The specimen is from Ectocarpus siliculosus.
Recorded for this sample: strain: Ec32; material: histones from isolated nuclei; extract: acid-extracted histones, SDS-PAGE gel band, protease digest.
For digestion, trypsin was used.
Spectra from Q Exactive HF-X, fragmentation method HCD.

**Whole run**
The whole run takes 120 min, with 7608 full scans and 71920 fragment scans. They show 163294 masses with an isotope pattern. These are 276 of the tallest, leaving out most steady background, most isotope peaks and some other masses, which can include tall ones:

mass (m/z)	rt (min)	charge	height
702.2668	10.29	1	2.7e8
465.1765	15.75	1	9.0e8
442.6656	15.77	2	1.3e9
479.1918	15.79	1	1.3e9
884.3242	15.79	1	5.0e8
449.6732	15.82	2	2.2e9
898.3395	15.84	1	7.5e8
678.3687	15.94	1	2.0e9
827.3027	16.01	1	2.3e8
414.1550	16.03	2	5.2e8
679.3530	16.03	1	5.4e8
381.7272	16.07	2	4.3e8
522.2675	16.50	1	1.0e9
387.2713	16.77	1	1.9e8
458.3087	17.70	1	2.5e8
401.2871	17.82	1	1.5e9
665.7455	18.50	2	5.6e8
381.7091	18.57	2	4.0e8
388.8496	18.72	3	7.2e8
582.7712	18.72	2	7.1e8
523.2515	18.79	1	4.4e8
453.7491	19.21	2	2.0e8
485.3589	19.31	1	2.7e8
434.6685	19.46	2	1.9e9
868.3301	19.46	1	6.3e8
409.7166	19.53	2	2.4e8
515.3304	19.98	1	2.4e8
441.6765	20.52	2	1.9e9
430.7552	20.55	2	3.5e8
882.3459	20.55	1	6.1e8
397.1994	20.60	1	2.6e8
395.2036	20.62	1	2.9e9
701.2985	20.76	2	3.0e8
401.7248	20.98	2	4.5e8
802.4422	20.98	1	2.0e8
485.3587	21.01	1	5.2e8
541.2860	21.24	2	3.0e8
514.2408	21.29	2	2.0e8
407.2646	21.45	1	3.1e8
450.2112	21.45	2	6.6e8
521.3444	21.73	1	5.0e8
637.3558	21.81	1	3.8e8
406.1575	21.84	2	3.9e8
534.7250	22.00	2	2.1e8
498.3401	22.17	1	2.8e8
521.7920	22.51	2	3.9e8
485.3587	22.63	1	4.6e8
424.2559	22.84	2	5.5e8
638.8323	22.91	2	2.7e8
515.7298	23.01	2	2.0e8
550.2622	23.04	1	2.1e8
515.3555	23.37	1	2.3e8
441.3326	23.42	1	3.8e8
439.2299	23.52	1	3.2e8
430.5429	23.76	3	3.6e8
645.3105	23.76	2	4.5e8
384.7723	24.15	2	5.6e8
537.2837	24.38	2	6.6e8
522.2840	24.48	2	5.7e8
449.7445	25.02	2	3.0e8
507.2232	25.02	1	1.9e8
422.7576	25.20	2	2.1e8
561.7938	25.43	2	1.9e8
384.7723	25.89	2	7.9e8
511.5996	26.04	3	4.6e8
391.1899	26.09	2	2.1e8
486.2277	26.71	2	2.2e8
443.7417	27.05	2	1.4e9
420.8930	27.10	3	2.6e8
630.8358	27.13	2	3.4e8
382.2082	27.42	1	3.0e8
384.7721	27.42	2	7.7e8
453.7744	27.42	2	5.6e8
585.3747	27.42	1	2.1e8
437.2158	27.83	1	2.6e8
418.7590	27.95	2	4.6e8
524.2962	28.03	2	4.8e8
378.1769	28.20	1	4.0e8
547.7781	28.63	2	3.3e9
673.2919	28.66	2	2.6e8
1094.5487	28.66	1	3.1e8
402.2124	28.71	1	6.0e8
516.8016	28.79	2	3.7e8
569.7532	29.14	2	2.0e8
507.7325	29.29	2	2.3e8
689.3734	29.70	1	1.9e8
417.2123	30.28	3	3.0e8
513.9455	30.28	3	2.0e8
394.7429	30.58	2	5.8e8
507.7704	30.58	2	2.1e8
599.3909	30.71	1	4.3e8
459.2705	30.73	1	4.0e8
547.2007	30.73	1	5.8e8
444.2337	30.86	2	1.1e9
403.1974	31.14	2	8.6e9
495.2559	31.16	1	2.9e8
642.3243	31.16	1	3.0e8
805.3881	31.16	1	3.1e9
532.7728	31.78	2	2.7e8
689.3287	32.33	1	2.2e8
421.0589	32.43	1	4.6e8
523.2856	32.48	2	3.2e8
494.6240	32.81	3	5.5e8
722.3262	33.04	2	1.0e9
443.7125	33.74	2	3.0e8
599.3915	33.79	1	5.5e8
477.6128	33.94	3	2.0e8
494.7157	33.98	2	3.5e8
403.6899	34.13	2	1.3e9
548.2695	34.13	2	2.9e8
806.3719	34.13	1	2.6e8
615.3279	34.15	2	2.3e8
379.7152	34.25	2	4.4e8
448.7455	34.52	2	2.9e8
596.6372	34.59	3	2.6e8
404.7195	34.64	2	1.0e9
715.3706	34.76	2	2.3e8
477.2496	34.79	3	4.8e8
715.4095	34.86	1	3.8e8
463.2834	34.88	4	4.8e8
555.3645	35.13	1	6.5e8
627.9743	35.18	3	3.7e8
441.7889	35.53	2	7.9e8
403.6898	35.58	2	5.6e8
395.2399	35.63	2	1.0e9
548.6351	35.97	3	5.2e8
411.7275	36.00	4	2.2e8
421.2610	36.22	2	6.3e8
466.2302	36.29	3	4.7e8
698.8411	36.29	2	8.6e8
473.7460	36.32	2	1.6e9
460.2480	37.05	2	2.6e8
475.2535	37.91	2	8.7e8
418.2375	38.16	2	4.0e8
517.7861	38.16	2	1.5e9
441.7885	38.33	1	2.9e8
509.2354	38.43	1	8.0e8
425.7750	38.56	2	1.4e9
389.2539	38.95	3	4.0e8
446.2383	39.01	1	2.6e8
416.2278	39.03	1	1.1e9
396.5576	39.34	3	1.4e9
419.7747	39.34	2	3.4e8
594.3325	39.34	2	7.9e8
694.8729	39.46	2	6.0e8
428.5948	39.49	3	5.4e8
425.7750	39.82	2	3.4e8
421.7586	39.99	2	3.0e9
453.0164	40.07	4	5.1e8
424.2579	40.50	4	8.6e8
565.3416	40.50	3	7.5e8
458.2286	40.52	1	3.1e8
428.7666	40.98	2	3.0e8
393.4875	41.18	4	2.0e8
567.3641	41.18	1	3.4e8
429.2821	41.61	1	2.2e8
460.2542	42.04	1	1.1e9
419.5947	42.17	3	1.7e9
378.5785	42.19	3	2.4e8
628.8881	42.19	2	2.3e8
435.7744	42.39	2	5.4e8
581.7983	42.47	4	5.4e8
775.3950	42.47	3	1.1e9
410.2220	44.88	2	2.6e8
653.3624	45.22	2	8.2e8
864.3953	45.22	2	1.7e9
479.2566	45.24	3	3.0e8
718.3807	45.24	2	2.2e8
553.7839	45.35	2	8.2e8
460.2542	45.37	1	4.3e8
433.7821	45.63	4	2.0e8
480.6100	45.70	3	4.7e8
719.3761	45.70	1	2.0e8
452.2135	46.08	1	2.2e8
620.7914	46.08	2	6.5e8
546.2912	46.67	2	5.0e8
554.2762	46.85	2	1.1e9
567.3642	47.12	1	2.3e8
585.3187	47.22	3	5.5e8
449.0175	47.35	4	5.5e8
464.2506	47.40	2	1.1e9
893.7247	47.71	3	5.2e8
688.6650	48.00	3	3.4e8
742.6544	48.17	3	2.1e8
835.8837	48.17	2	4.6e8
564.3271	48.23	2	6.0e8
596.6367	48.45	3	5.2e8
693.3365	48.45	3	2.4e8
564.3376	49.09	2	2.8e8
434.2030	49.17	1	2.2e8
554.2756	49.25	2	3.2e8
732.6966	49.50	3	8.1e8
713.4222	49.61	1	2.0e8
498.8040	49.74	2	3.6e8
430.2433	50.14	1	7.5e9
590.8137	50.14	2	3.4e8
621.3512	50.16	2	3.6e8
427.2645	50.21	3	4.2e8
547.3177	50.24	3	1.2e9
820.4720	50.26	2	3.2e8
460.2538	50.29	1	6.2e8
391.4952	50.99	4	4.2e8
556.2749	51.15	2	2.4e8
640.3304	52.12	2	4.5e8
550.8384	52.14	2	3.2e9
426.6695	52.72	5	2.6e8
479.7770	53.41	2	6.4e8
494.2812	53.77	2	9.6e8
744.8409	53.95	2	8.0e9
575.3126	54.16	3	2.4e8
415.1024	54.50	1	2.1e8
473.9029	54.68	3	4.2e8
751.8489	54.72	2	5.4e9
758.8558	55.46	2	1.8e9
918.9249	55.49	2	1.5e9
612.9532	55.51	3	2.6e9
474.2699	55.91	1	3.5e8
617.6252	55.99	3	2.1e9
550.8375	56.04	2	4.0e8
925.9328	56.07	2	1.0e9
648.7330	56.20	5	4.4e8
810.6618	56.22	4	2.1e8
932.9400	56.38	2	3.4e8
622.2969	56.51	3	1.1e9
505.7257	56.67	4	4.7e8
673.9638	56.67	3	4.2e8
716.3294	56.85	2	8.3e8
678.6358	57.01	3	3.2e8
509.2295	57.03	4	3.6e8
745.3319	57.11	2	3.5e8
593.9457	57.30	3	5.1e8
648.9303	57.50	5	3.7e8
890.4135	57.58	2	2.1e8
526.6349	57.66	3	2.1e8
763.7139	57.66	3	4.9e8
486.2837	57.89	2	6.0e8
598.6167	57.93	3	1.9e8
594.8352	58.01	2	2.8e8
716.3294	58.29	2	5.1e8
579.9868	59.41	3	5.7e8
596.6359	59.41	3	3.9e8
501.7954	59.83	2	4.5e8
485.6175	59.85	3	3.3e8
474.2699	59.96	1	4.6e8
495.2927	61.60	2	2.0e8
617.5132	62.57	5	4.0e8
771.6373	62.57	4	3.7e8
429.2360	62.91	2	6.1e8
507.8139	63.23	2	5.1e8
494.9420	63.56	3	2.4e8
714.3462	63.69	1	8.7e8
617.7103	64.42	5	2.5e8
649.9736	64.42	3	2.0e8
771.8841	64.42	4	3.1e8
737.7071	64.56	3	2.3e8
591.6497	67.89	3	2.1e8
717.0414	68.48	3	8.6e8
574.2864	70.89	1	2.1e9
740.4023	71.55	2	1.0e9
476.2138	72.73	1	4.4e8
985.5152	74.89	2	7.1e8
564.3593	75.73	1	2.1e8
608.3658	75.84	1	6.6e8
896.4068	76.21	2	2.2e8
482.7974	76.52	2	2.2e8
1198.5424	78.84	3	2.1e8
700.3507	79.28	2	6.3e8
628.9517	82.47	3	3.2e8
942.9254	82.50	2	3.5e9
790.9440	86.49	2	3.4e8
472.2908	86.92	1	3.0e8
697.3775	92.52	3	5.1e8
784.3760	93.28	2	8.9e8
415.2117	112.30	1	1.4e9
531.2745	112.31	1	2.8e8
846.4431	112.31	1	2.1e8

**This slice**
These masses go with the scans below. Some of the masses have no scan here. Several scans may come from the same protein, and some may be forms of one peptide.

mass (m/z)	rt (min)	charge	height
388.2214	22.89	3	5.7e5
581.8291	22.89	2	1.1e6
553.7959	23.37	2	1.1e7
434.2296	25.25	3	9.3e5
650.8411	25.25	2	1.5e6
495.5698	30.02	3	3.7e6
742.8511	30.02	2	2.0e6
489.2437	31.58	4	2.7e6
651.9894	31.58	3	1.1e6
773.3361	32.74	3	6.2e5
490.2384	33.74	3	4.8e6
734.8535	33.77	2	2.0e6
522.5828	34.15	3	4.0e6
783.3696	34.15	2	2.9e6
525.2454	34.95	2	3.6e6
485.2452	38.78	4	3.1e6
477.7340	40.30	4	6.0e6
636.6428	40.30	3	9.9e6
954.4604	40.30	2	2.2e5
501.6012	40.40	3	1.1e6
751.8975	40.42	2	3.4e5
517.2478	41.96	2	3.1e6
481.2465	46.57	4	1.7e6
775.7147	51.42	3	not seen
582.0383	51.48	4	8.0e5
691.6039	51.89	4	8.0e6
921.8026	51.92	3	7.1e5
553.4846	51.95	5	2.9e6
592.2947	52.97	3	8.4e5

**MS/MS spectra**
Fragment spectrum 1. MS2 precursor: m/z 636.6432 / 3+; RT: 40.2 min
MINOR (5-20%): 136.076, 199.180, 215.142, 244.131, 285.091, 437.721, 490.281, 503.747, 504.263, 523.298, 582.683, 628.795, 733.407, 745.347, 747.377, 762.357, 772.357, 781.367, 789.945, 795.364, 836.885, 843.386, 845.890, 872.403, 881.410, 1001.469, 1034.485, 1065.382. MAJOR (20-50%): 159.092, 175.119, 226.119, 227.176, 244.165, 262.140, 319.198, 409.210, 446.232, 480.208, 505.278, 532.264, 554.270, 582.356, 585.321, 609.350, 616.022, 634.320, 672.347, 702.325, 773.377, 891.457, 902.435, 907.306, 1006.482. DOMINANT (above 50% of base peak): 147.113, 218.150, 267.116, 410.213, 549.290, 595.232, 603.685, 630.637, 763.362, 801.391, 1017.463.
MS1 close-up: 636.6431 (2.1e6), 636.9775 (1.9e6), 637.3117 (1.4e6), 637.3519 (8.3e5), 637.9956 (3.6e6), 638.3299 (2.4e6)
Potential peptides:
* WRELSETDKEEWTAK [99%]
From: High mobility group protein (HMG, D8LKV0)
What each peak is: [(147.11, "y1"), (218.15, "y2"), (319.20, "y3"), (505.28, "y4"), (634.32, "y5"), (763.36, "y6"), (891.46, "y7"), (446.23, "y7²⁺"), (1006.48, "y8"), (503.75, "y8²⁺"), (554.27, "y9²⁺"), (672.35, "b5"), (801.39, "b6"), (902.44, "b7"), (1017.46, "b8"), (702.33, "b11²⁺"), (795.36, "b12²⁺"), (845.89, "b13²⁺"), (881.41, "b14²⁺"), (745.35, "y6-H2O"), (437.72, "y7-NH3²⁺"), (628.80, "b10-H2O²⁺"), (836.89, "b13-H2O²⁺"), (872.40, "b14-H2O²⁺"), (630.64, "precursor-H2O³⁺"), (244.13, "DK internal"), (159.09, "imm. W")]

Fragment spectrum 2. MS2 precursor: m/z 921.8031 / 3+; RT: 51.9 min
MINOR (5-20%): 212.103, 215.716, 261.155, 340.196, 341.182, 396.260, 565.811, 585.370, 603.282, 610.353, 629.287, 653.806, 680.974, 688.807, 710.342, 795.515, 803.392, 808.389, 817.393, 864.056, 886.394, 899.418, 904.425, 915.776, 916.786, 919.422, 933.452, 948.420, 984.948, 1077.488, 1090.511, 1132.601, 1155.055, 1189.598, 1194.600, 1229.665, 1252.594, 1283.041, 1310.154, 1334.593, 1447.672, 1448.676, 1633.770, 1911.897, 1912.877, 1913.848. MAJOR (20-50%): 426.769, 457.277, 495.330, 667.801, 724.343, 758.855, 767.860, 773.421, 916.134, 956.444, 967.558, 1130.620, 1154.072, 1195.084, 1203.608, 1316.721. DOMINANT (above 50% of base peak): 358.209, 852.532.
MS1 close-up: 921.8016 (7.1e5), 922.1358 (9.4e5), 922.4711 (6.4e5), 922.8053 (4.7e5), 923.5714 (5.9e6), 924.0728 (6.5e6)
Potential peptides:
* AAQDKDRYEQELSVYDGPLKVPNK [99%]
From: High mobility group protein (HMG, D8LKV0)
What each peak is: [(261.16, "y2"), (358.21, "y3"), (457.28, "y4"), (585.37, "y5"), (795.52, "y7"), (852.53, "y8"), (426.77, "y8²⁺"), (967.56, "y9"), (1130.62, "y10"), (565.81, "y10²⁺"), (1316.72, "y12"), (629.29, "b6"), (1077.49, "b9"), (603.28, "b10²⁺"), (1334.59, "b11"), (667.80, "b11²⁺"), (1447.67, "b12"), (724.34, "b12²⁺"), (767.86, "b13²⁺"), (1633.77, "b14"), (817.39, "b14²⁺"), (1911.90, "b16"), (956.44, "b16²⁺"), (984.95, "b17²⁺"), (1154.07, "b20²⁺"), (1203.61, "b21²⁺"), (340.20, "y3-H2O"), (341.18, "y3-NH3"), (758.86, "b13-H2O²⁺"), (808.39, "b14-H2O²⁺"), (1194.60, "b21-H2O²⁺"), (1195.08, "b21-NH3²⁺"), (916.13, "precursor-NH3³⁺"), (212.10, "PN internal"), (396.26, "GPLK internal"), (1448.68, "b12+i")]

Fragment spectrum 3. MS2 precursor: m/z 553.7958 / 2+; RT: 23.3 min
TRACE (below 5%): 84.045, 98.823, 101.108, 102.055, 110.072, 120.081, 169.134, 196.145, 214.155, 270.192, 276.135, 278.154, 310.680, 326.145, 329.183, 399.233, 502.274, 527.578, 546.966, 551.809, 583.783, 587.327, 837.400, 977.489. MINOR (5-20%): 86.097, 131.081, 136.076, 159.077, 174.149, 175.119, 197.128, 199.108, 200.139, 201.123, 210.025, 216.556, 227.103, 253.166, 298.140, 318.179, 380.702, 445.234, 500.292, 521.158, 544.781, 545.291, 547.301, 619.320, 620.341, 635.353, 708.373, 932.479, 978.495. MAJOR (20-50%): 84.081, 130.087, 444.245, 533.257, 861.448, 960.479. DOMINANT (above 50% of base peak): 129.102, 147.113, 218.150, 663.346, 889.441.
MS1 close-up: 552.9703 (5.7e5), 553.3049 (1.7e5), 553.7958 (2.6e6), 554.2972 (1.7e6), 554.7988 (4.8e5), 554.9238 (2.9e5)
Potential peptides:
* LRETYPEAK [99%]
From: High mobility group protein (HMG, D8LKV0)
What each peak is: [(147.11, "y1"), (218.15, "y2"), (444.25, "y4"), (837.40, "y7"), (270.19, "b2"), (399.23, "b3"), (663.35, "b5"), (380.70, "b6²⁺"), (889.44, "b7"), (960.48, "b8"), (129.10, "y1-H2O"), (130.09, "y1-NH3"), (200.14, "y2-H2O"), (201.12, "y2-NH3"), (329.18, "y3-H2O"), (253.17, "b2-NH3"), (635.35, "a5"), (861.45, "a7"), (932.48, "a8"), (199.11, "PE-CO internal"), (227.10, "PE internal"), (298.14, "PEA internal"), (84.05, "imm. E-H2O"), (84.08, "imm. K-NH3"), (86.10, "imm. L/I"), (101.11, "imm. K"), (102.06, "imm. E"), (136.08, "imm. Y")]

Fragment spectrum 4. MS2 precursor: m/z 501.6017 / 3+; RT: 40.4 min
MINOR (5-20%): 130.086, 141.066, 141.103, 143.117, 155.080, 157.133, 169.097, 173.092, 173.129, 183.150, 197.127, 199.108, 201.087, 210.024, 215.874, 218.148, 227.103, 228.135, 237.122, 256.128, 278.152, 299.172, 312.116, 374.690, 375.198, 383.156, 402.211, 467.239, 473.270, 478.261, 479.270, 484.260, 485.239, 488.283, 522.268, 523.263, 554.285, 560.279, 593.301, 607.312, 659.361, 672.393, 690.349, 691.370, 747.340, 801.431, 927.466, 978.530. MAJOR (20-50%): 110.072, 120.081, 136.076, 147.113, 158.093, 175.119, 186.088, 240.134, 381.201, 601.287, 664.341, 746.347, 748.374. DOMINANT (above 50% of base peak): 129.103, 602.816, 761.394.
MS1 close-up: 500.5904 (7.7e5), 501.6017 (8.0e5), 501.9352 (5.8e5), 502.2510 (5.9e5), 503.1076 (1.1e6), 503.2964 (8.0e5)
Potential peptides:
* NALPEGSKVTEVMK [99%]
From: High mobility group protein (HMG, D8LKV0)
What each peak is: [(147.11, "y1"), (278.15, "y2"), (607.31, "y5"), (978.53, "y9"), (554.29, "y10²⁺"), (602.82, "y11²⁺"), (402.21, "y11³⁺"), (659.36, "y12²⁺"), (186.09, "b2"), (299.17, "b3"), (129.10, "y1-H2O"), (130.09, "y1-NH3"), (158.09, "a2")]

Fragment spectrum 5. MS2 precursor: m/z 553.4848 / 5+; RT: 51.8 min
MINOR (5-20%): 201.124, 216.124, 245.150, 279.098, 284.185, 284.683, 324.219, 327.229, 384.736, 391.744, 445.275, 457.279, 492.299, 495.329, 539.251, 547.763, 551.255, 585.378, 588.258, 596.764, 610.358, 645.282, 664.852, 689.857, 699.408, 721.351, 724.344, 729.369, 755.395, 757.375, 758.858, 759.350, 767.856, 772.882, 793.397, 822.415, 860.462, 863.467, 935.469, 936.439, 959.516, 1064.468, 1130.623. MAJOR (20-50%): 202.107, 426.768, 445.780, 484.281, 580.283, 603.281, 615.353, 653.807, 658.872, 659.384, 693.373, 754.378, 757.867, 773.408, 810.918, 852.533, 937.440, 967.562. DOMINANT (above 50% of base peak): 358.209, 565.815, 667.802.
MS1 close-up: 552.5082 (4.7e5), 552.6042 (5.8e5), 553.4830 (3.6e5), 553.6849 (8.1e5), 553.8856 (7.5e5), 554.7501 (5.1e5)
Same neutral mass as scan 2, at another charge and at about the same time. The peaks in common include scan 2's y3, y4, y5, y8, y8²⁺, y9, y10 and y10²⁺.
Potential peptides:
* AAQDKDRYEQELSVYDGPLKVPNK [90%]
From: High mobility group protein (HMG, D8LKV0)
What each peak is: [(358.21, "y3"), (457.28, "y4"), (585.38, "y5"), (852.53, "y8"), (426.77, "y8²⁺"), (967.56, "y9"), (484.28, "y9²⁺"), (1130.62, "y10"), (565.82, "y10²⁺"), (615.35, "y11²⁺"), (658.87, "y12²⁺"), (539.25, "b9²⁺"), (603.28, "b10²⁺"), (667.80, "b11²⁺"), (724.34, "b12²⁺"), (767.86, "b13²⁺"), (758.86, "b13-H2O²⁺"), (759.35, "b13-NH3²⁺"), (201.12, "LS internal"), (279.10, "YD internal")]

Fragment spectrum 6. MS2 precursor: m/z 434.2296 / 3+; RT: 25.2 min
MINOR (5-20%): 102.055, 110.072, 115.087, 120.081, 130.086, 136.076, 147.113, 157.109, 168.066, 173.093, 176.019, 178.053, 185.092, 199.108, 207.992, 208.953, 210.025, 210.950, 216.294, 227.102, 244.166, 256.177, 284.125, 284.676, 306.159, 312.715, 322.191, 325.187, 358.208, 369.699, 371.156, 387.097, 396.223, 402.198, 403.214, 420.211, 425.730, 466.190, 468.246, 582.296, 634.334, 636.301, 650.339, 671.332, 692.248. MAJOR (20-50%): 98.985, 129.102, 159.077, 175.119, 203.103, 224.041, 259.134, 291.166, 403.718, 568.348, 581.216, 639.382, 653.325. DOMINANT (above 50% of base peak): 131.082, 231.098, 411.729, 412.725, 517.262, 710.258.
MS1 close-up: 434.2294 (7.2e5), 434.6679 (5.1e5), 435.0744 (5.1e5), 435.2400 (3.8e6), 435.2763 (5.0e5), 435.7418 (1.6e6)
Potential peptides:
* EEVKNALPEGSK [90%]
From: High mobility group protein (HMG, D8LKV0)
What each peak is: [(147.11, "y1"), (291.17, "y3"), (420.21, "y4"), (517.26, "y5"), (259.13, "y5²⁺"), (671.33, "b6"), (129.10, "y1-H2O"), (130.09, "y1-NH3"), (402.20, "y4-H2O"), (468.25, "b4-H2O"), (653.33, "b6-H2O"), (102.06, "a1"), (231.10, "a2"), (284.13, "PEG internal"), (371.16, "PEGS internal"), (396.22, "NALP internal")]

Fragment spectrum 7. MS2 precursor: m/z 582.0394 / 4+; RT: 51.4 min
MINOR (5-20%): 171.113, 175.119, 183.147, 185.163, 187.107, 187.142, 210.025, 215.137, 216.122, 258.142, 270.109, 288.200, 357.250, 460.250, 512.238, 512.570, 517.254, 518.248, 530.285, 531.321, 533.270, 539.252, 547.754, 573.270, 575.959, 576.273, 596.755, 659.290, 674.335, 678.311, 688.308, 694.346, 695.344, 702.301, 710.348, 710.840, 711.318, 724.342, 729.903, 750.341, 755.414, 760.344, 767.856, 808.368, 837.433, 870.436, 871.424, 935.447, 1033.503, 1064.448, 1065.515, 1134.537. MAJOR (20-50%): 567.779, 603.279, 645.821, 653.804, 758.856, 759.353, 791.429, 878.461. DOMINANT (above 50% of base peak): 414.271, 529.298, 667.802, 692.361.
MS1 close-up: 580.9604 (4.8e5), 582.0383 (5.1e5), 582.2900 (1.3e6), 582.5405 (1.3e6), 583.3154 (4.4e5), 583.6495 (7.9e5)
Compared with scan 2, the neutral mass is about 438.26 Da lighter. The peaks in common include scan 2's b10²⁺, b11²⁺, b12²⁺ and b13²⁺. Moved by the same mass: that scan's y7 to 357.25 (y3 here), y8 to 414.27 (y4 here), y9 to 529.30 (y5 here), y10 to 692.36 (y6 here), y12 to 878.46 (y8 here).
Potential peptides:
* AAQDKDRYEQELSVYDGPLK [90%]
From: High mobility group protein (HMG, D8LKV0)
What each peak is: [(357.25, "y3"), (414.27, "y4"), (529.30, "y5"), (692.36, "y6"), (791.43, "y7"), (878.46, "y8"), (539.25, "b9²⁺"), (603.28, "b10²⁺"), (667.80, "b11²⁺"), (724.34, "b12²⁺"), (767.86, "b13²⁺"), (512.24, "b13³⁺"), (659.29, "b11-NH3²⁺"), (758.86, "b13-H2O²⁺"), (759.35, "b13-NH3²⁺"), (187.11, "SV internal"), (270.11, "DGP internal"), (512.57, "b13³⁺+i")]

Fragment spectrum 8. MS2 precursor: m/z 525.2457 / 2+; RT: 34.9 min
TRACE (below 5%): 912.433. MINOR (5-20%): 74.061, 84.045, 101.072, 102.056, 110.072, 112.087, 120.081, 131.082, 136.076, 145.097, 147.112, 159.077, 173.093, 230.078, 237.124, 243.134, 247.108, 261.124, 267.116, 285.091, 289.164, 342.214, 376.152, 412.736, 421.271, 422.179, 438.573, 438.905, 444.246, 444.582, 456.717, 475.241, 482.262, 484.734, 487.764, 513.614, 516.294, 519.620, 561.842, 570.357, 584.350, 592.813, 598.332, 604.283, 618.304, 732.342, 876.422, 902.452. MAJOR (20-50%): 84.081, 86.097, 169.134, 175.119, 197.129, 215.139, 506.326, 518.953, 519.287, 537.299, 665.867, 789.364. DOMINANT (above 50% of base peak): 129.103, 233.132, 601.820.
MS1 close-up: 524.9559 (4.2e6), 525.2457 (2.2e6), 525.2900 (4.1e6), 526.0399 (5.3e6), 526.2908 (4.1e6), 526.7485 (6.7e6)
Potential peptides:
* M[Oxidation]LGQEWNR [99%]
From: High mobility group protein (HMG, D8LKV0)
What each peak is: [(175.12, "y1"), (289.16, "y2"), (475.24, "y3"), (604.28, "y4"), (732.34, "y5"), (789.36, "y6"), (902.45, "y7"), (261.12, "b2"), (197.13, "b2-CH4SO"), (233.13, "a2"), (84.05, "imm. E-H2O"), (86.10, "imm. L/I"), (101.07, "imm. Q"), (102.06, "imm. E"), (112.09, "imm. R-NH3")]

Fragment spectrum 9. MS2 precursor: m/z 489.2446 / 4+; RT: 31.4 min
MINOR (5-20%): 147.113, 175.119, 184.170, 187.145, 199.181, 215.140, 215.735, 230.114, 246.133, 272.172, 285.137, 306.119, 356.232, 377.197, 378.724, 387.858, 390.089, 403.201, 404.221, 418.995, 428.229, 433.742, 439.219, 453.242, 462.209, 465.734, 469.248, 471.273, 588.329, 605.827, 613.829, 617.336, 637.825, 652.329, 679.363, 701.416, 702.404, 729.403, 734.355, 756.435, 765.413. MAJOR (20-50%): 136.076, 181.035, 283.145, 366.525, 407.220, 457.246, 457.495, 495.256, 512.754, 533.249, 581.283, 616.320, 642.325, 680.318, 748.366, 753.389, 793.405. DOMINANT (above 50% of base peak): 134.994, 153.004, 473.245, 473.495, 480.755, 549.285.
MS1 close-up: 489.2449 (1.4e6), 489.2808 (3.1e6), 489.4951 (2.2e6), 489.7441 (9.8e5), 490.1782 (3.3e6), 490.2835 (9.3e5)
Potential peptides:
* RAM[Oxidation]SAFLHFSQSM[Oxidation]RPR [99%]
From: High mobility group protein (HMG, D8LKV0)
What each peak is: [(175.12, "y1"), (272.17, "y2"), (439.22, "y7²⁺"), (512.75, "y8²⁺"), (581.28, "y9²⁺"), (387.86, "y9³⁺"), (637.83, "y10²⁺"), (462.21, "b4"), (533.25, "b5"), (680.32, "b6"), (793.41, "b7"), (465.73, "b8²⁺"), (407.22, "y7-CH4SO²⁺"), (480.76, "y8-CH4SO²⁺"), (549.29, "y9-CH4SO²⁺"), (605.83, "y10-CH4SO²⁺"), (469.25, "b5-CH4SO"), (616.32, "b6-CH4SO"), (729.40, "b7-CH4SO"), (652.33, "a6"), (765.41, "a7"), (473.25, "precursor-CH4SO⁴⁺"), (473.50, "precursor-CH4SO⁴⁺+i")]

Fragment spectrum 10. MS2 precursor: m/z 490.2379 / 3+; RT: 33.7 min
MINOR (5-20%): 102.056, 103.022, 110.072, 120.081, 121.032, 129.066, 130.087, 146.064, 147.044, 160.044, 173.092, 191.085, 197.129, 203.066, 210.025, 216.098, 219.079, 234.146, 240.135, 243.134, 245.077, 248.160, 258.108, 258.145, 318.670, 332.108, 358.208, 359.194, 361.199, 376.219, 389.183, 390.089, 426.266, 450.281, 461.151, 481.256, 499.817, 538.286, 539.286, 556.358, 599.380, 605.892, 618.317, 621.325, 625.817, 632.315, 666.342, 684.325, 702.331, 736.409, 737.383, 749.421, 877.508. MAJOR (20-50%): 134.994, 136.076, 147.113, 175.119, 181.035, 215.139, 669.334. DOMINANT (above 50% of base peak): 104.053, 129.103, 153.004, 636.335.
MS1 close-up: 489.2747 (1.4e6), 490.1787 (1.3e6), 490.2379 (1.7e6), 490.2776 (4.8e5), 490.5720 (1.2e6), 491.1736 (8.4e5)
Potential peptides:
* MSDEEKLPYQTK [99%]
From: High mobility group protein (HMG, D8LKV0)
What each peak is: [(147.11, "y1"), (248.16, "y2"), (376.22, "y3"), (539.29, "y4"), (636.34, "y5"), (318.67, "y5²⁺"), (749.42, "y6"), (877.51, "y7"), (625.82, "y10²⁺"), (669.33, "y11²⁺"), (219.08, "b2"), (129.10, "y1-H2O"), (130.09, "y1-NH3"), (358.21, "y3-H2O"), (359.19, "y3-NH3"), (191.09, "a2"), (332.11, "SDE internal"), (389.18, "PYQ internal"), (461.15, "SDEE internal"), (102.06, "imm. E"), (104.05, "imm. M"), (136.08, "imm. Y")]

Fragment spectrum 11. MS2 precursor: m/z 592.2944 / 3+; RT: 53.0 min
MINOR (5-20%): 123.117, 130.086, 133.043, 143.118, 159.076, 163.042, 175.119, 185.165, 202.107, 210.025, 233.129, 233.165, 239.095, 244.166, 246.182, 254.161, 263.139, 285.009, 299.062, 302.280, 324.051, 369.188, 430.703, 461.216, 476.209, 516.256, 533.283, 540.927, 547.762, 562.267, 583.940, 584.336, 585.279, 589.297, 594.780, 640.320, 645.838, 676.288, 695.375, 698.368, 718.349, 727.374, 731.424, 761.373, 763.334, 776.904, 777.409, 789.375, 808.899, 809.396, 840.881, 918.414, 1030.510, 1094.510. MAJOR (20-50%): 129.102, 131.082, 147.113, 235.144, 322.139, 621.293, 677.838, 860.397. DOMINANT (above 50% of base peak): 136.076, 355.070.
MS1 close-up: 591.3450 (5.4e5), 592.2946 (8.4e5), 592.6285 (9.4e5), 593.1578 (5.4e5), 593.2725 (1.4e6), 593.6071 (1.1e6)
Potential peptides:
* SAYVLFSM[Oxidation]EAREEVK [99%]
From: High mobility group protein (HMG, D8LKV0)
What each peak is: [(147.11, "y1"), (246.18, "y2"), (1094.51, "y9"), (547.76, "y9²⁺"), (621.29, "y10²⁺"), (677.84, "y11²⁺"), (727.37, "y12²⁺"), (808.90, "y13²⁺"), (159.08, "b2"), (322.14, "b3"), (129.10, "y1-H2O"), (130.09, "y1-NH3"), (1030.51, "y9-CH4SO"), (589.30, "y10-CH4SO²⁺"), (645.84, "y11-CH4SO²⁺"), (695.38, "y12-CH4SO²⁺"), (776.90, "y13-CH4SO²⁺"), (131.08, "a2"), (136.08, "imm. Y"), (777.41, "y13-CH4SO²⁺+i"), (809.40, "y13²⁺+i")]

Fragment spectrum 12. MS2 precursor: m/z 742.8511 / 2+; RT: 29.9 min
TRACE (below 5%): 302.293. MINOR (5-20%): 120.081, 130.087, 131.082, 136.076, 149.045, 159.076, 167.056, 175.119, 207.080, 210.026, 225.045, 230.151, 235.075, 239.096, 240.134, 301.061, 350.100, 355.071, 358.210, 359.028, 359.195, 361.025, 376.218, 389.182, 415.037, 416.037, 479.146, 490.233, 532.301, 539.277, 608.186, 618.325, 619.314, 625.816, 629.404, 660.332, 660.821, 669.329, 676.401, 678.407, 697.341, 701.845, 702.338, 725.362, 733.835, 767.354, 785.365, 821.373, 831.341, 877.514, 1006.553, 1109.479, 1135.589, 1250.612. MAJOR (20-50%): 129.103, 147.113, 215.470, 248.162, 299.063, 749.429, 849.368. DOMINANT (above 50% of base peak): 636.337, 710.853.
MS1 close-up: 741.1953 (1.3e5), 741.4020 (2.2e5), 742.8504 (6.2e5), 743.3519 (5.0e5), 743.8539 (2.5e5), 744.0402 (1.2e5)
Compared with scan 10, this peptide measures about 16.00 Da heavier. The peaks in common include that scan's y2, y3, y4, y5, y6, y7, y10²⁺ and y11²⁺. Shifted by that mass: that scan's b2 to 235.08.
Potential peptides:
* M[Oxidation]SDEEKLPYQTK [99%]
From: High mobility group protein (HMG, D8LKV0)
What each peak is: [(147.11, "y1"), (248.16, "y2"), (376.22, "y3"), (539.28, "y4"), (636.34, "y5"), (749.43, "y6"), (877.51, "y7"), (1006.55, "y8"), (1135.59, "y9"), (1250.61, "y10"), (625.82, "y10²⁺"), (669.33, "y11²⁺"), (235.08, "b2"), (350.10, "b3"), (479.15, "b4"), (608.19, "b5"), (849.37, "b7"), (1109.48, "b9"), (129.10, "y1-H2O"), (130.09, "y1-NH3"), (230.15, "y2-H2O"), (358.21, "y3-H2O"), (359.20, "y3-NH3"), (618.33, "y5-H2O"), (619.31, "y5-NH3"), (660.33, "y11-H2O²⁺"), (660.82, "y11-NH3²⁺"), (785.37, "b7-CH4SO"), (831.34, "b7-H2O"), (207.08, "a2"), (821.37, "a7"), (710.85, "precursor-CH4SO²⁺"), (733.84, "precursor-H2O²⁺"), (389.18, "PYQ internal"), (136.08, "imm. Y")]

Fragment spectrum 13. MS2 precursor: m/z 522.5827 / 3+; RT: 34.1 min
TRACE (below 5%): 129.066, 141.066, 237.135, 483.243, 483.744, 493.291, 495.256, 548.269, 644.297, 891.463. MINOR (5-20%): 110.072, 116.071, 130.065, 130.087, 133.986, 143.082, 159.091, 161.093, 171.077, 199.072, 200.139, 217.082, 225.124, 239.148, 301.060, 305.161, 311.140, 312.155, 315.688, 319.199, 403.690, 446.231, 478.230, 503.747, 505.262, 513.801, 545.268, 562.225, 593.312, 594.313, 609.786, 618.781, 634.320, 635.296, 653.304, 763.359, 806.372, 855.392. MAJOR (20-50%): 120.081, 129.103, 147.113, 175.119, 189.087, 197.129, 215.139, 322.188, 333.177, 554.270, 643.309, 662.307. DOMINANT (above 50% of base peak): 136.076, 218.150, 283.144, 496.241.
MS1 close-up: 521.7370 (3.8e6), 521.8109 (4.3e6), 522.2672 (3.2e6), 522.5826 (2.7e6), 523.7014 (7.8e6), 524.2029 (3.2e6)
Against scan 1, this peptide measures about 342.18 Da lighter. Shared peaks include that scan's y2, y3, y5, y6, y7, y7²⁺, y8²⁺ and y9²⁺.
Potential peptides:
* ELSETDKEEWTAK [99%]
From: High mobility group protein (HMG, D8LKV0)
What each peak is: [(147.11, "y1"), (218.15, "y2"), (319.20, "y3"), (634.32, "y5"), (763.36, "y6"), (891.46, "y7"), (446.23, "y7²⁺"), (503.75, "y8²⁺"), (554.27, "y9²⁺"), (662.31, "y11²⁺"), (129.10, "y1-H2O"), (130.09, "y1-NH3"), (200.14, "y2-H2O"), (545.27, "y9-H2O²⁺"), (609.79, "y10-H2O²⁺"), (653.30, "y11-H2O²⁺"), (225.12, "b2-H2O"), (312.16, "b3-H2O"), (215.14, "a2"), (159.09, "imm. W")]

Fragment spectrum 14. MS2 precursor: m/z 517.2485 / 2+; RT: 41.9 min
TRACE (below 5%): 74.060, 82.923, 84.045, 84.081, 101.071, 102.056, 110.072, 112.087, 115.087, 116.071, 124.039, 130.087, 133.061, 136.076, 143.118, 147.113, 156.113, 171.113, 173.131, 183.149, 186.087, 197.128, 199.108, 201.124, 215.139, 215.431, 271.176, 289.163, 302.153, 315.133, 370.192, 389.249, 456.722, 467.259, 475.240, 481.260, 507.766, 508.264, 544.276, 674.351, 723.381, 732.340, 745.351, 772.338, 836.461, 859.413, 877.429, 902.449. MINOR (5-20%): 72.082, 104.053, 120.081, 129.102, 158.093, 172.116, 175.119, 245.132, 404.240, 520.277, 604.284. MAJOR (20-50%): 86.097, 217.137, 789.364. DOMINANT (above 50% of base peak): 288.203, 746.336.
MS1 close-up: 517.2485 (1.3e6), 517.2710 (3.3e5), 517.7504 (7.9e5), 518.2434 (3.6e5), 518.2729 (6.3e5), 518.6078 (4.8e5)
Relative to scan 8, this peptide measures about 15.99 Da lighter. The peaks in common include that scan's y1, y2, y3, y4, y5, y6 and y7. Shifted by that mass: that scan's b2 to 245.13.
Potential peptides:
* MLGQEWNR [99%]
From: High mobility group protein (HMG, D8LKV0)
What each peak is: [(175.12, "y1"), (289.16, "y2"), (475.24, "y3"), (604.28, "y4"), (732.34, "y5"), (789.36, "y6"), (902.45, "y7"), (245.13, "b2"), (302.15, "b3"), (158.09, "y1-NH3"), (772.34, "y6-NH3"), (217.14, "a2"), (315.13, "GQE internal"), (84.05, "imm. E-H2O"), (86.10, "imm. L/I"), (101.07, "imm. Q"), (102.06, "imm. E"), (104.05, "imm. M"), (112.09, "imm. R-NH3")]

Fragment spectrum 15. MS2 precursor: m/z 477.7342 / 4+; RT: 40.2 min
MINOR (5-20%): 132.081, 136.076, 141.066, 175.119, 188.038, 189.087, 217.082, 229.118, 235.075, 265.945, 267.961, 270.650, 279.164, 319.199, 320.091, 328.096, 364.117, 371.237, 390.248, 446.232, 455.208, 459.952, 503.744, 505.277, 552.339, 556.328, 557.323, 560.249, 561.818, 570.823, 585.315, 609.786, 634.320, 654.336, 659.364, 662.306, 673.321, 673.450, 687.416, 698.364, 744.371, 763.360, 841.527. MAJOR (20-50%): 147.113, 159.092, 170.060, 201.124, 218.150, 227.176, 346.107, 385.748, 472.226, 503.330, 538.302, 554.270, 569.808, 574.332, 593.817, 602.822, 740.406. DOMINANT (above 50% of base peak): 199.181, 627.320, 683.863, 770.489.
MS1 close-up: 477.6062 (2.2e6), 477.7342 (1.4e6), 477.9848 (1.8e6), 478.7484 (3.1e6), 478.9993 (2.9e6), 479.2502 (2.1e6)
Same neutral mass as scan 1, in a different charge state and at about the same time. Recurring here: scan 1's y2, y3, y4, y5, y6, y7²⁺, y8²⁺ and y9²⁺.
Potential peptides:
* WRELSETDKEEWTAK [99%]
From: High mobility group protein (HMG, D8LKV0)
What each peak is: [(147.11, "y1"), (218.15, "y2"), (319.20, "y3"), (505.28, "y4"), (634.32, "y5"), (763.36, "y6"), (446.23, "y7²⁺"), (503.74, "y8²⁺"), (554.27, "y9²⁺"), (662.31, "y11²⁺"), (472.23, "b3"), (585.32, "b4"), (201.12, "y2-NH3"), (609.79, "y10-H2O²⁺"), (455.21, "b3-NH3"), (654.34, "b5-H2O"), (557.32, "a4"), (159.09, "imm. W")]

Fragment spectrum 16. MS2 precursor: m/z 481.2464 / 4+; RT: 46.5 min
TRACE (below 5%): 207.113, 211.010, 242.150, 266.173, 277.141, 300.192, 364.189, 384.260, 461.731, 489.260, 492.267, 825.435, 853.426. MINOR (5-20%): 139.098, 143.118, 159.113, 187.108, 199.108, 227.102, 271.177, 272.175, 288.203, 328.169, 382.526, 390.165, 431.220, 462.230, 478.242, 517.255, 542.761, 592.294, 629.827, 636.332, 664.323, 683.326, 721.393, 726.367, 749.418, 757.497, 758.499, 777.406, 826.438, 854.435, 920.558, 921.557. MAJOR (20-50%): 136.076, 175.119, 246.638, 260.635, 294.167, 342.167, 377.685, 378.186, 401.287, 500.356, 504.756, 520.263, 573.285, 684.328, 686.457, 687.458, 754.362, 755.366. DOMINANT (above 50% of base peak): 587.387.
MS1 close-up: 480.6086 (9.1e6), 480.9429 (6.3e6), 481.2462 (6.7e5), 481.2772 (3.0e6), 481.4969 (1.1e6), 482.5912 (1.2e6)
Potential peptides:
* RAMSAFLHFSQSMRPR [99%]
From: High mobility group protein (HMG, D8LKV0)
What each peak is: [(175.12, "y1"), (272.18, "y2"), (187.11, "y4³⁺"), (431.22, "y7²⁺"), (504.76, "y8²⁺"), (573.29, "y9²⁺"), (382.53, "y9³⁺"), (629.83, "y10²⁺"), (517.26, "b5"), (664.32, "b6"), (777.41, "b7"), (489.26, "a5"), (636.33, "a6"), (749.42, "a7")]
Probable second peptide in the scan: RHPEYAVSVLLR, charge 3, m/z 480.61; its peaks: y2 288.20, b2 294.17, y3 401.29, y4 500.36, b4 520.26, y5 587.39, b5 683.33, y6 686.46, b6 754.36, y7 757.50, b7 853.43, y8 920.56

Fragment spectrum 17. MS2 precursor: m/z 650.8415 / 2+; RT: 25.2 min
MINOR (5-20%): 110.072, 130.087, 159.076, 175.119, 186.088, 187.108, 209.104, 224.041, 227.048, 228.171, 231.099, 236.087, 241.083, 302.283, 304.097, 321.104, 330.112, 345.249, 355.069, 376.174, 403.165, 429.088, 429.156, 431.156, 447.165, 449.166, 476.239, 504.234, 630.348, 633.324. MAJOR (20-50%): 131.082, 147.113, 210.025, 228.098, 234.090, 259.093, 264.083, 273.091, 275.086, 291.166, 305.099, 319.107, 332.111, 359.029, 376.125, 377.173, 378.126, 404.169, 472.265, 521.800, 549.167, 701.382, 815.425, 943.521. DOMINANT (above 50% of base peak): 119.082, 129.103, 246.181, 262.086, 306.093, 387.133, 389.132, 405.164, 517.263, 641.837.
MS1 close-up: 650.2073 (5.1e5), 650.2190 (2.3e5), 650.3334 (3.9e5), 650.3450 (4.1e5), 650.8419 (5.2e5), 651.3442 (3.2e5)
The same neutral mass as scan 6, in a different charge state and at about the same time. Recurring here: that scan's y1, y3 and y5.
Potential peptides:
* EEVKNALPEGSK [99%]
From: High mobility group protein (HMG, D8LKV0)
What each peak is: [(147.11, "y1"), (291.17, "y3"), (517.26, "y5"), (630.35, "y6"), (701.38, "y7"), (815.43, "y8"), (943.52, "y9"), (472.27, "y9²⁺"), (521.80, "y10²⁺"), (259.09, "b2"), (129.10, "y1-H2O"), (130.09, "y1-NH3"), (241.08, "b2-H2O"), (231.10, "a2"), (641.84, "precursor-H2O²⁺")]

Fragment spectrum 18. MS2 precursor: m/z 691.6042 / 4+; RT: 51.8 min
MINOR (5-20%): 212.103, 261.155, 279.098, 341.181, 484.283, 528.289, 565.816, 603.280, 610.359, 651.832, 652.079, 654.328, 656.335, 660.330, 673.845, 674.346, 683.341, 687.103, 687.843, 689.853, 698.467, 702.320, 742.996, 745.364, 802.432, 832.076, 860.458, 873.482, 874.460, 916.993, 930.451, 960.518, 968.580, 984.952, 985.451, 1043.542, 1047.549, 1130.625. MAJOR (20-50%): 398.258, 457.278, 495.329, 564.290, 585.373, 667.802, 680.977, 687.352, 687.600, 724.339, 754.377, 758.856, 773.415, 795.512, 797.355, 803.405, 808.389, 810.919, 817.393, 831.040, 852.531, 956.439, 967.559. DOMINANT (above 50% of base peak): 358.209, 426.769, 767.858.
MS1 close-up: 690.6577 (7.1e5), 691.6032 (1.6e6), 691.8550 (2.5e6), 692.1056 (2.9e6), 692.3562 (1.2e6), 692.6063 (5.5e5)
Same neutral mass as scan 5, in a different charge state and at about the same time. Recurring here: scan 5's y4, y5, y8, y8²⁺, y9, y9²⁺, y10 and y10²⁺.
Potential peptides:
* AAQDKDRYEQELSVYDGPLKVPNK [99%]
From: High mobility group protein (HMG, D8LKV0)
What each peak is: [(261.16, "y2"), (358.21, "y3"), (457.28, "y4"), (585.37, "y5"), (795.51, "y7"), (398.26, "y7²⁺"), (852.53, "y8"), (426.77, "y8²⁺"), (967.56, "y9"), (484.28, "y9²⁺"), (1130.63, "y10"), (565.82, "y10²⁺"), (673.85, "y23⁴⁺"), (603.28, "b10²⁺"), (667.80, "b11²⁺"), (724.34, "b12²⁺"), (767.86, "b13²⁺"), (817.39, "b14²⁺"), (956.44, "b16²⁺"), (984.95, "b17²⁺"), (341.18, "y3-NH3"), (930.45, "b8-H2O"), (758.86, "b13-H2O²⁺"), (808.39, "b14-H2O²⁺"), (687.10, "precursor-H2O⁴⁺"), (687.35, "precursor-NH3⁴⁺"), (212.10, "PN internal"), (279.10, "YD internal"), (687.60, "precursor-NH3⁴⁺+i"), (985.45, "b17²⁺+i")]

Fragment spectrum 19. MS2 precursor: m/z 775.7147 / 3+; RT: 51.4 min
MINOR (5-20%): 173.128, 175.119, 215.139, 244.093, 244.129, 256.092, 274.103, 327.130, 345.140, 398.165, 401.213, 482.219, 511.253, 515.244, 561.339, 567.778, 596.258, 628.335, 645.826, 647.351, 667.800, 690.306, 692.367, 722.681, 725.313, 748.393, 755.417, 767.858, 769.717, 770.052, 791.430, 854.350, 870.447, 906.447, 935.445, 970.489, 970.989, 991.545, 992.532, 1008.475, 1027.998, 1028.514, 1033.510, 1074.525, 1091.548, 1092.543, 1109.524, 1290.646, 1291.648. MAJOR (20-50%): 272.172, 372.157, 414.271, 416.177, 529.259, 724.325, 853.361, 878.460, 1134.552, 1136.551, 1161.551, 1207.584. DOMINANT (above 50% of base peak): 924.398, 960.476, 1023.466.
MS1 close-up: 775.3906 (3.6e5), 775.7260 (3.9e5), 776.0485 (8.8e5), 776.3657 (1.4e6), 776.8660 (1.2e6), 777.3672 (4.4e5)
Same neutral mass as scan 7, at another charge and at about the same time. Shared peaks include that scan's b11²⁺, b13²⁺, y4, y6, y7 and y8.
Potential peptides:
* AAQDKDRYEQELSVYDGPLK [90%]
From: High mobility group protein (HMG, D8LKV0)
What each peak is: [(414.27, "y4"), (692.37, "y6"), (791.43, "y7"), (878.46, "y8"), (991.55, "y9"), (906.45, "y15²⁺"), (970.49, "y16²⁺"), (1028.00, "y17²⁺"), (667.80, "b11²⁺"), (767.86, "b13²⁺"), (769.72, "precursor-H2O³⁺"), (770.05, "precursor-H2O³⁺+i"), (970.99, "y16²⁺+i")]
Probable second peptide in the scan: GDTAAIVAEQNC[Carbamidomethyl]FR, charge 2, m/z 776.36; its peaks: y1 175.12, b3 274.10, b4 345.14, b5 416.18, y3 482.22, b6 529.26, y4 596.26, y6 853.36, y7 924.40, y8 1023.47, y9 1136.55, y10 1207.58

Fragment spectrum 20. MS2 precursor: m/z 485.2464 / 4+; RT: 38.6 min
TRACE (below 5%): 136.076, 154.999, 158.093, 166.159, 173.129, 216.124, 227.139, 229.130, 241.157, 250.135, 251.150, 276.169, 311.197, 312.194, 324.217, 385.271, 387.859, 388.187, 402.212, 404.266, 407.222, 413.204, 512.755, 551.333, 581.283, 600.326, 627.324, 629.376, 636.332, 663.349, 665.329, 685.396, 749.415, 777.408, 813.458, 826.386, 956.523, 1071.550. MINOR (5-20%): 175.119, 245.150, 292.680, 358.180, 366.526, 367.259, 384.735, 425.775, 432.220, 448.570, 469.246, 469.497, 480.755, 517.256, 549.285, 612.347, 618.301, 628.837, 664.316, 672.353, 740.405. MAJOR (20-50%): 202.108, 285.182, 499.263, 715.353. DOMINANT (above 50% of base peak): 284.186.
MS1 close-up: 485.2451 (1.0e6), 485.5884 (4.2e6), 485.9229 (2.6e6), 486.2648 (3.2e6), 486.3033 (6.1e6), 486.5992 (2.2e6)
Relative to scan 9, the neutral mass is about 15.99 Da lighter. Recurring here: that scan's y1, y8²⁺, y9²⁺ and y9³⁺. Shifted by that mass: that scan's b5 to 517.26, b7 to 777.41.
Potential peptides:
* RAMSAFLHFSQSM[Oxidation]RPR [90%]
From: High mobility group protein (HMG, D8LKV0)
What each peak is: [(175.12, "y1"), (512.76, "y8²⁺"), (581.28, "y9²⁺"), (387.86, "y9³⁺"), (517.26, "b5"), (777.41, "b7"), (158.09, "y1-NH3"), (480.76, "y8-CH4SO²⁺"), (549.29, "y9-CH4SO²⁺"), (749.42, "a7"), (469.25, "precursor-CH4SO⁴⁺"), (469.50, "precursor-CH4SO⁴⁺+i")]
Probable second peptide in the scan: IRNDIQPWQER, charge 3, m/z 485.59; its peaks: y3 432.22, b4 499.26, b5 612.35, y4 618.30, y5 715.35, b6 740.41

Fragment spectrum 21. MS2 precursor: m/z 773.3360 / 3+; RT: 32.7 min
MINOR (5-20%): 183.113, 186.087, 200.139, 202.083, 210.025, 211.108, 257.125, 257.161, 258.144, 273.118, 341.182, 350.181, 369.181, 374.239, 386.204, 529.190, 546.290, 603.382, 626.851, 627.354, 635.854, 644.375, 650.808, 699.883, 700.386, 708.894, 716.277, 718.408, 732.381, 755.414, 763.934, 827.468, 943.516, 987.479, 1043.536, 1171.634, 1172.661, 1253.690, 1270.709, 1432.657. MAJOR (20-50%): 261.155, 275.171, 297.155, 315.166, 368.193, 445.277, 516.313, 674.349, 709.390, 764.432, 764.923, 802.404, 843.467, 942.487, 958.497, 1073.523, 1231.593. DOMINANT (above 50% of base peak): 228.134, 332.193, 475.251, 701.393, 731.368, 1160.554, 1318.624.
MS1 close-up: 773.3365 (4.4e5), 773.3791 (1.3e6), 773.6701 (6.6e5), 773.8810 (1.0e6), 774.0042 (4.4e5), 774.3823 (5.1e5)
Potential peptides:
* GGLDQGHYDDGSEGGAAGGAAPGSSK [90%]
From: High mobility group protein (HMG, D8LKV0)
What each peak is: [(475.25, "y5"), (546.29, "y6"), (674.35, "y8"), (731.37, "y9"), (802.40, "y10"), (987.48, "y13"), (228.13, "b3"), (200.14, "a3")]

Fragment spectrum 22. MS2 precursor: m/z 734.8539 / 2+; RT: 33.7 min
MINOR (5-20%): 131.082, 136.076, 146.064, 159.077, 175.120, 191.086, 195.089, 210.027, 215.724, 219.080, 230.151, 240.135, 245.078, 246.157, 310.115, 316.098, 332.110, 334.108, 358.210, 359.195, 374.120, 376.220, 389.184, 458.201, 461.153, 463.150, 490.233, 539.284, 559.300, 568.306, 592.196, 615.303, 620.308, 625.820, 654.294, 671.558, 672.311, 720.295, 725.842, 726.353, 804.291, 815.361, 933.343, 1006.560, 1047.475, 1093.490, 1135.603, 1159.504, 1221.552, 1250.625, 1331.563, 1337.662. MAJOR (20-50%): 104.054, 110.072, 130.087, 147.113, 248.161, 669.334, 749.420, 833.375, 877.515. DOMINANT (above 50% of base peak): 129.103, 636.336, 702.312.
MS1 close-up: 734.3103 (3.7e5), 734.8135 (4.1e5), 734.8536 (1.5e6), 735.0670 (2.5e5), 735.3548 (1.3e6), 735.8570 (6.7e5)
The same neutral mass as scan 10, in a different charge state and at about the same time. Recurring here: scan 10's y2, y3, y4, y5, y6, y7, y10²⁺ and y11²⁺.
Potential peptides:
* MSDEEKLPYQTK [99%]
From: High mobility group protein (HMG, D8LKV0)
What each peak is: [(147.11, "y1"), (248.16, "y2"), (376.22, "y3"), (539.28, "y4"), (636.34, "y5"), (749.42, "y6"), (877.52, "y7"), (1006.56, "y8"), (1135.60, "y9"), (568.31, "y9²⁺"), (1250.63, "y10"), (625.82, "y10²⁺"), (1337.66, "y11"), (669.33, "y11²⁺"), (219.08, "b2"), (334.11, "b3"), (463.15, "b4"), (592.20, "b5"), (720.30, "b6"), (833.38, "b7"), (1093.49, "b9"), (1221.55, "b10"), (129.10, "y1-H2O"), (130.09, "y1-NH3"), (230.15, "y2-H2O"), (358.21, "y3-H2O"), (359.20, "y3-NH3"), (559.30, "y9-H2O²⁺"), (316.10, "b3-H2O"), (815.36, "b7-H2O"), (191.09, "a2"), (245.08, "DE internal"), (332.11, "SDE internal"), (374.12, "DEE internal"), (389.18, "PYQ internal"), (461.15, "SDEE internal"), (490.23, "PYQT internal"), (104.05, "imm. M"), (136.08, "imm. Y")]

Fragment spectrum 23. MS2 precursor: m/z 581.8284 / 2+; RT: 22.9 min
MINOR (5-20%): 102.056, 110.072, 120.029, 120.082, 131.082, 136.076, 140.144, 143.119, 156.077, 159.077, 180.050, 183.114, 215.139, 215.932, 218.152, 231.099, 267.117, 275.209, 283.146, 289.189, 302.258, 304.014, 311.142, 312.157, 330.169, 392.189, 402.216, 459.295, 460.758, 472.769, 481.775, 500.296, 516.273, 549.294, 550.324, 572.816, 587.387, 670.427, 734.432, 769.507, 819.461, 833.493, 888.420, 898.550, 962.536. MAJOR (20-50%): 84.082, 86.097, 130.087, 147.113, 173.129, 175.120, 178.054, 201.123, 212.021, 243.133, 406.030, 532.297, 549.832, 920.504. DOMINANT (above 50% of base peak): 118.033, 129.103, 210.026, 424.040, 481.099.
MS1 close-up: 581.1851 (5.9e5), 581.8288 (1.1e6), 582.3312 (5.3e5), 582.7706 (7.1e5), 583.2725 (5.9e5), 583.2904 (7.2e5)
Potential peptides:
* VTEVM[Oxidation]KGIAAK [99%]
From: High mobility group protein (HMG, D8LKV0)
What each peak is: [(147.11, "y1"), (218.15, "y2"), (289.19, "y3"), (459.30, "y5"), (587.39, "y6"), (734.43, "y7"), (833.49, "y8"), (962.54, "y9"), (481.78, "y9²⁺"), (532.30, "y10²⁺"), (201.12, "b2"), (330.17, "b3"), (129.10, "y1-H2O"), (130.09, "y1-NH3"), (670.43, "y7-CH4SO"), (472.77, "y9-H2O²⁺"), (500.30, "y10-CH4SO²⁺"), (183.11, "b2-H2O"), (312.16, "b3-H2O"), (173.13, "a2"), (549.83, "precursor-CH4SO²⁺"), (572.82, "precursor-H2O²⁺"), (84.08, "imm. K-NH3"), (86.10, "imm. L/I"), (102.06, "imm. E")]

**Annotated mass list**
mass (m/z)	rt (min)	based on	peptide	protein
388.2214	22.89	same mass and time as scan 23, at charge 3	VTEVM[Oxidation]KGIAAK	HMG
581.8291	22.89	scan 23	VTEVM[Oxidation]KGIAAK	HMG
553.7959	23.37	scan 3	LRETYPEAK	HMG
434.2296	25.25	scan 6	EEVKNALPEGSK	HMG
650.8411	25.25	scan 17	EEVKNALPEGSK	HMG
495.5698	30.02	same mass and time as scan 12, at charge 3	M[Oxidation]SDEEKLPYQTK	HMG
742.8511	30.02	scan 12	M[Oxidation]SDEEKLPYQTK	HMG
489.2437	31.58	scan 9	RAM[Oxidation]SAFLHFSQSM[Oxidation]RPR	HMG
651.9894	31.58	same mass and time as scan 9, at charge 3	RAM[Oxidation]SAFLHFSQSM[Oxidation]RPR	HMG
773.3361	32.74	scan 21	GGLDQGHYDDGSEGGAAGGAAPGSSK	HMG
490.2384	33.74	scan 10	MSDEEKLPYQTK	HMG
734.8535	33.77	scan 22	MSDEEKLPYQTK	HMG
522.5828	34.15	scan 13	ELSETDKEEWTAK	HMG
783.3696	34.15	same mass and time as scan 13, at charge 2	ELSETDKEEWTAK	HMG
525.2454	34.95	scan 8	M[Oxidation]LGQEWNR	HMG
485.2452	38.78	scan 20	RAMSAFLHFSQSM[Oxidation]RPR	HMG
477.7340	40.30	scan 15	WRELSETDKEEWTAK	HMG
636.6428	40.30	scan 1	WRELSETDKEEWTAK	HMG
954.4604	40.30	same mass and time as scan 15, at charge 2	WRELSETDKEEWTAK	HMG
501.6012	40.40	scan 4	NALPEGSKVTEVMK	HMG
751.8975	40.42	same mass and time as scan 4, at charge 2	NALPEGSKVTEVMK	HMG
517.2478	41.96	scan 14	MLGQEWNR	HMG
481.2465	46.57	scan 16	RAMSAFLHFSQSMRPR	HMG
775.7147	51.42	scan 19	AAQDKDRYEQELSVYDGPLK	HMG
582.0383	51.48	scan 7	AAQDKDRYEQELSVYDGPLK	HMG
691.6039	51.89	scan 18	AAQDKDRYEQELSVYDGPLKVPNK	HMG
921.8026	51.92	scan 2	AAQDKDRYEQELSVYDGPLKVPNK	HMG
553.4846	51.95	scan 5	AAQDKDRYEQELSVYDGPLKVPNK	HMG
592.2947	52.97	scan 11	SAYVLFSM[Oxidation]EAREEVK	HMG

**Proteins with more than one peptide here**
- Scans 1, 2, 3, 4, 5, 6, 7, 8, 9, 10, 11, 12, 13, 14, 15, 16, 17, 18, 19, 20, 21, 22 and 23: 13 peptides of High mobility group protein (HMG, D8LKV0). These scans cover residues 15-40, 59-131, 142-166 and 173-192 of its 242 residues.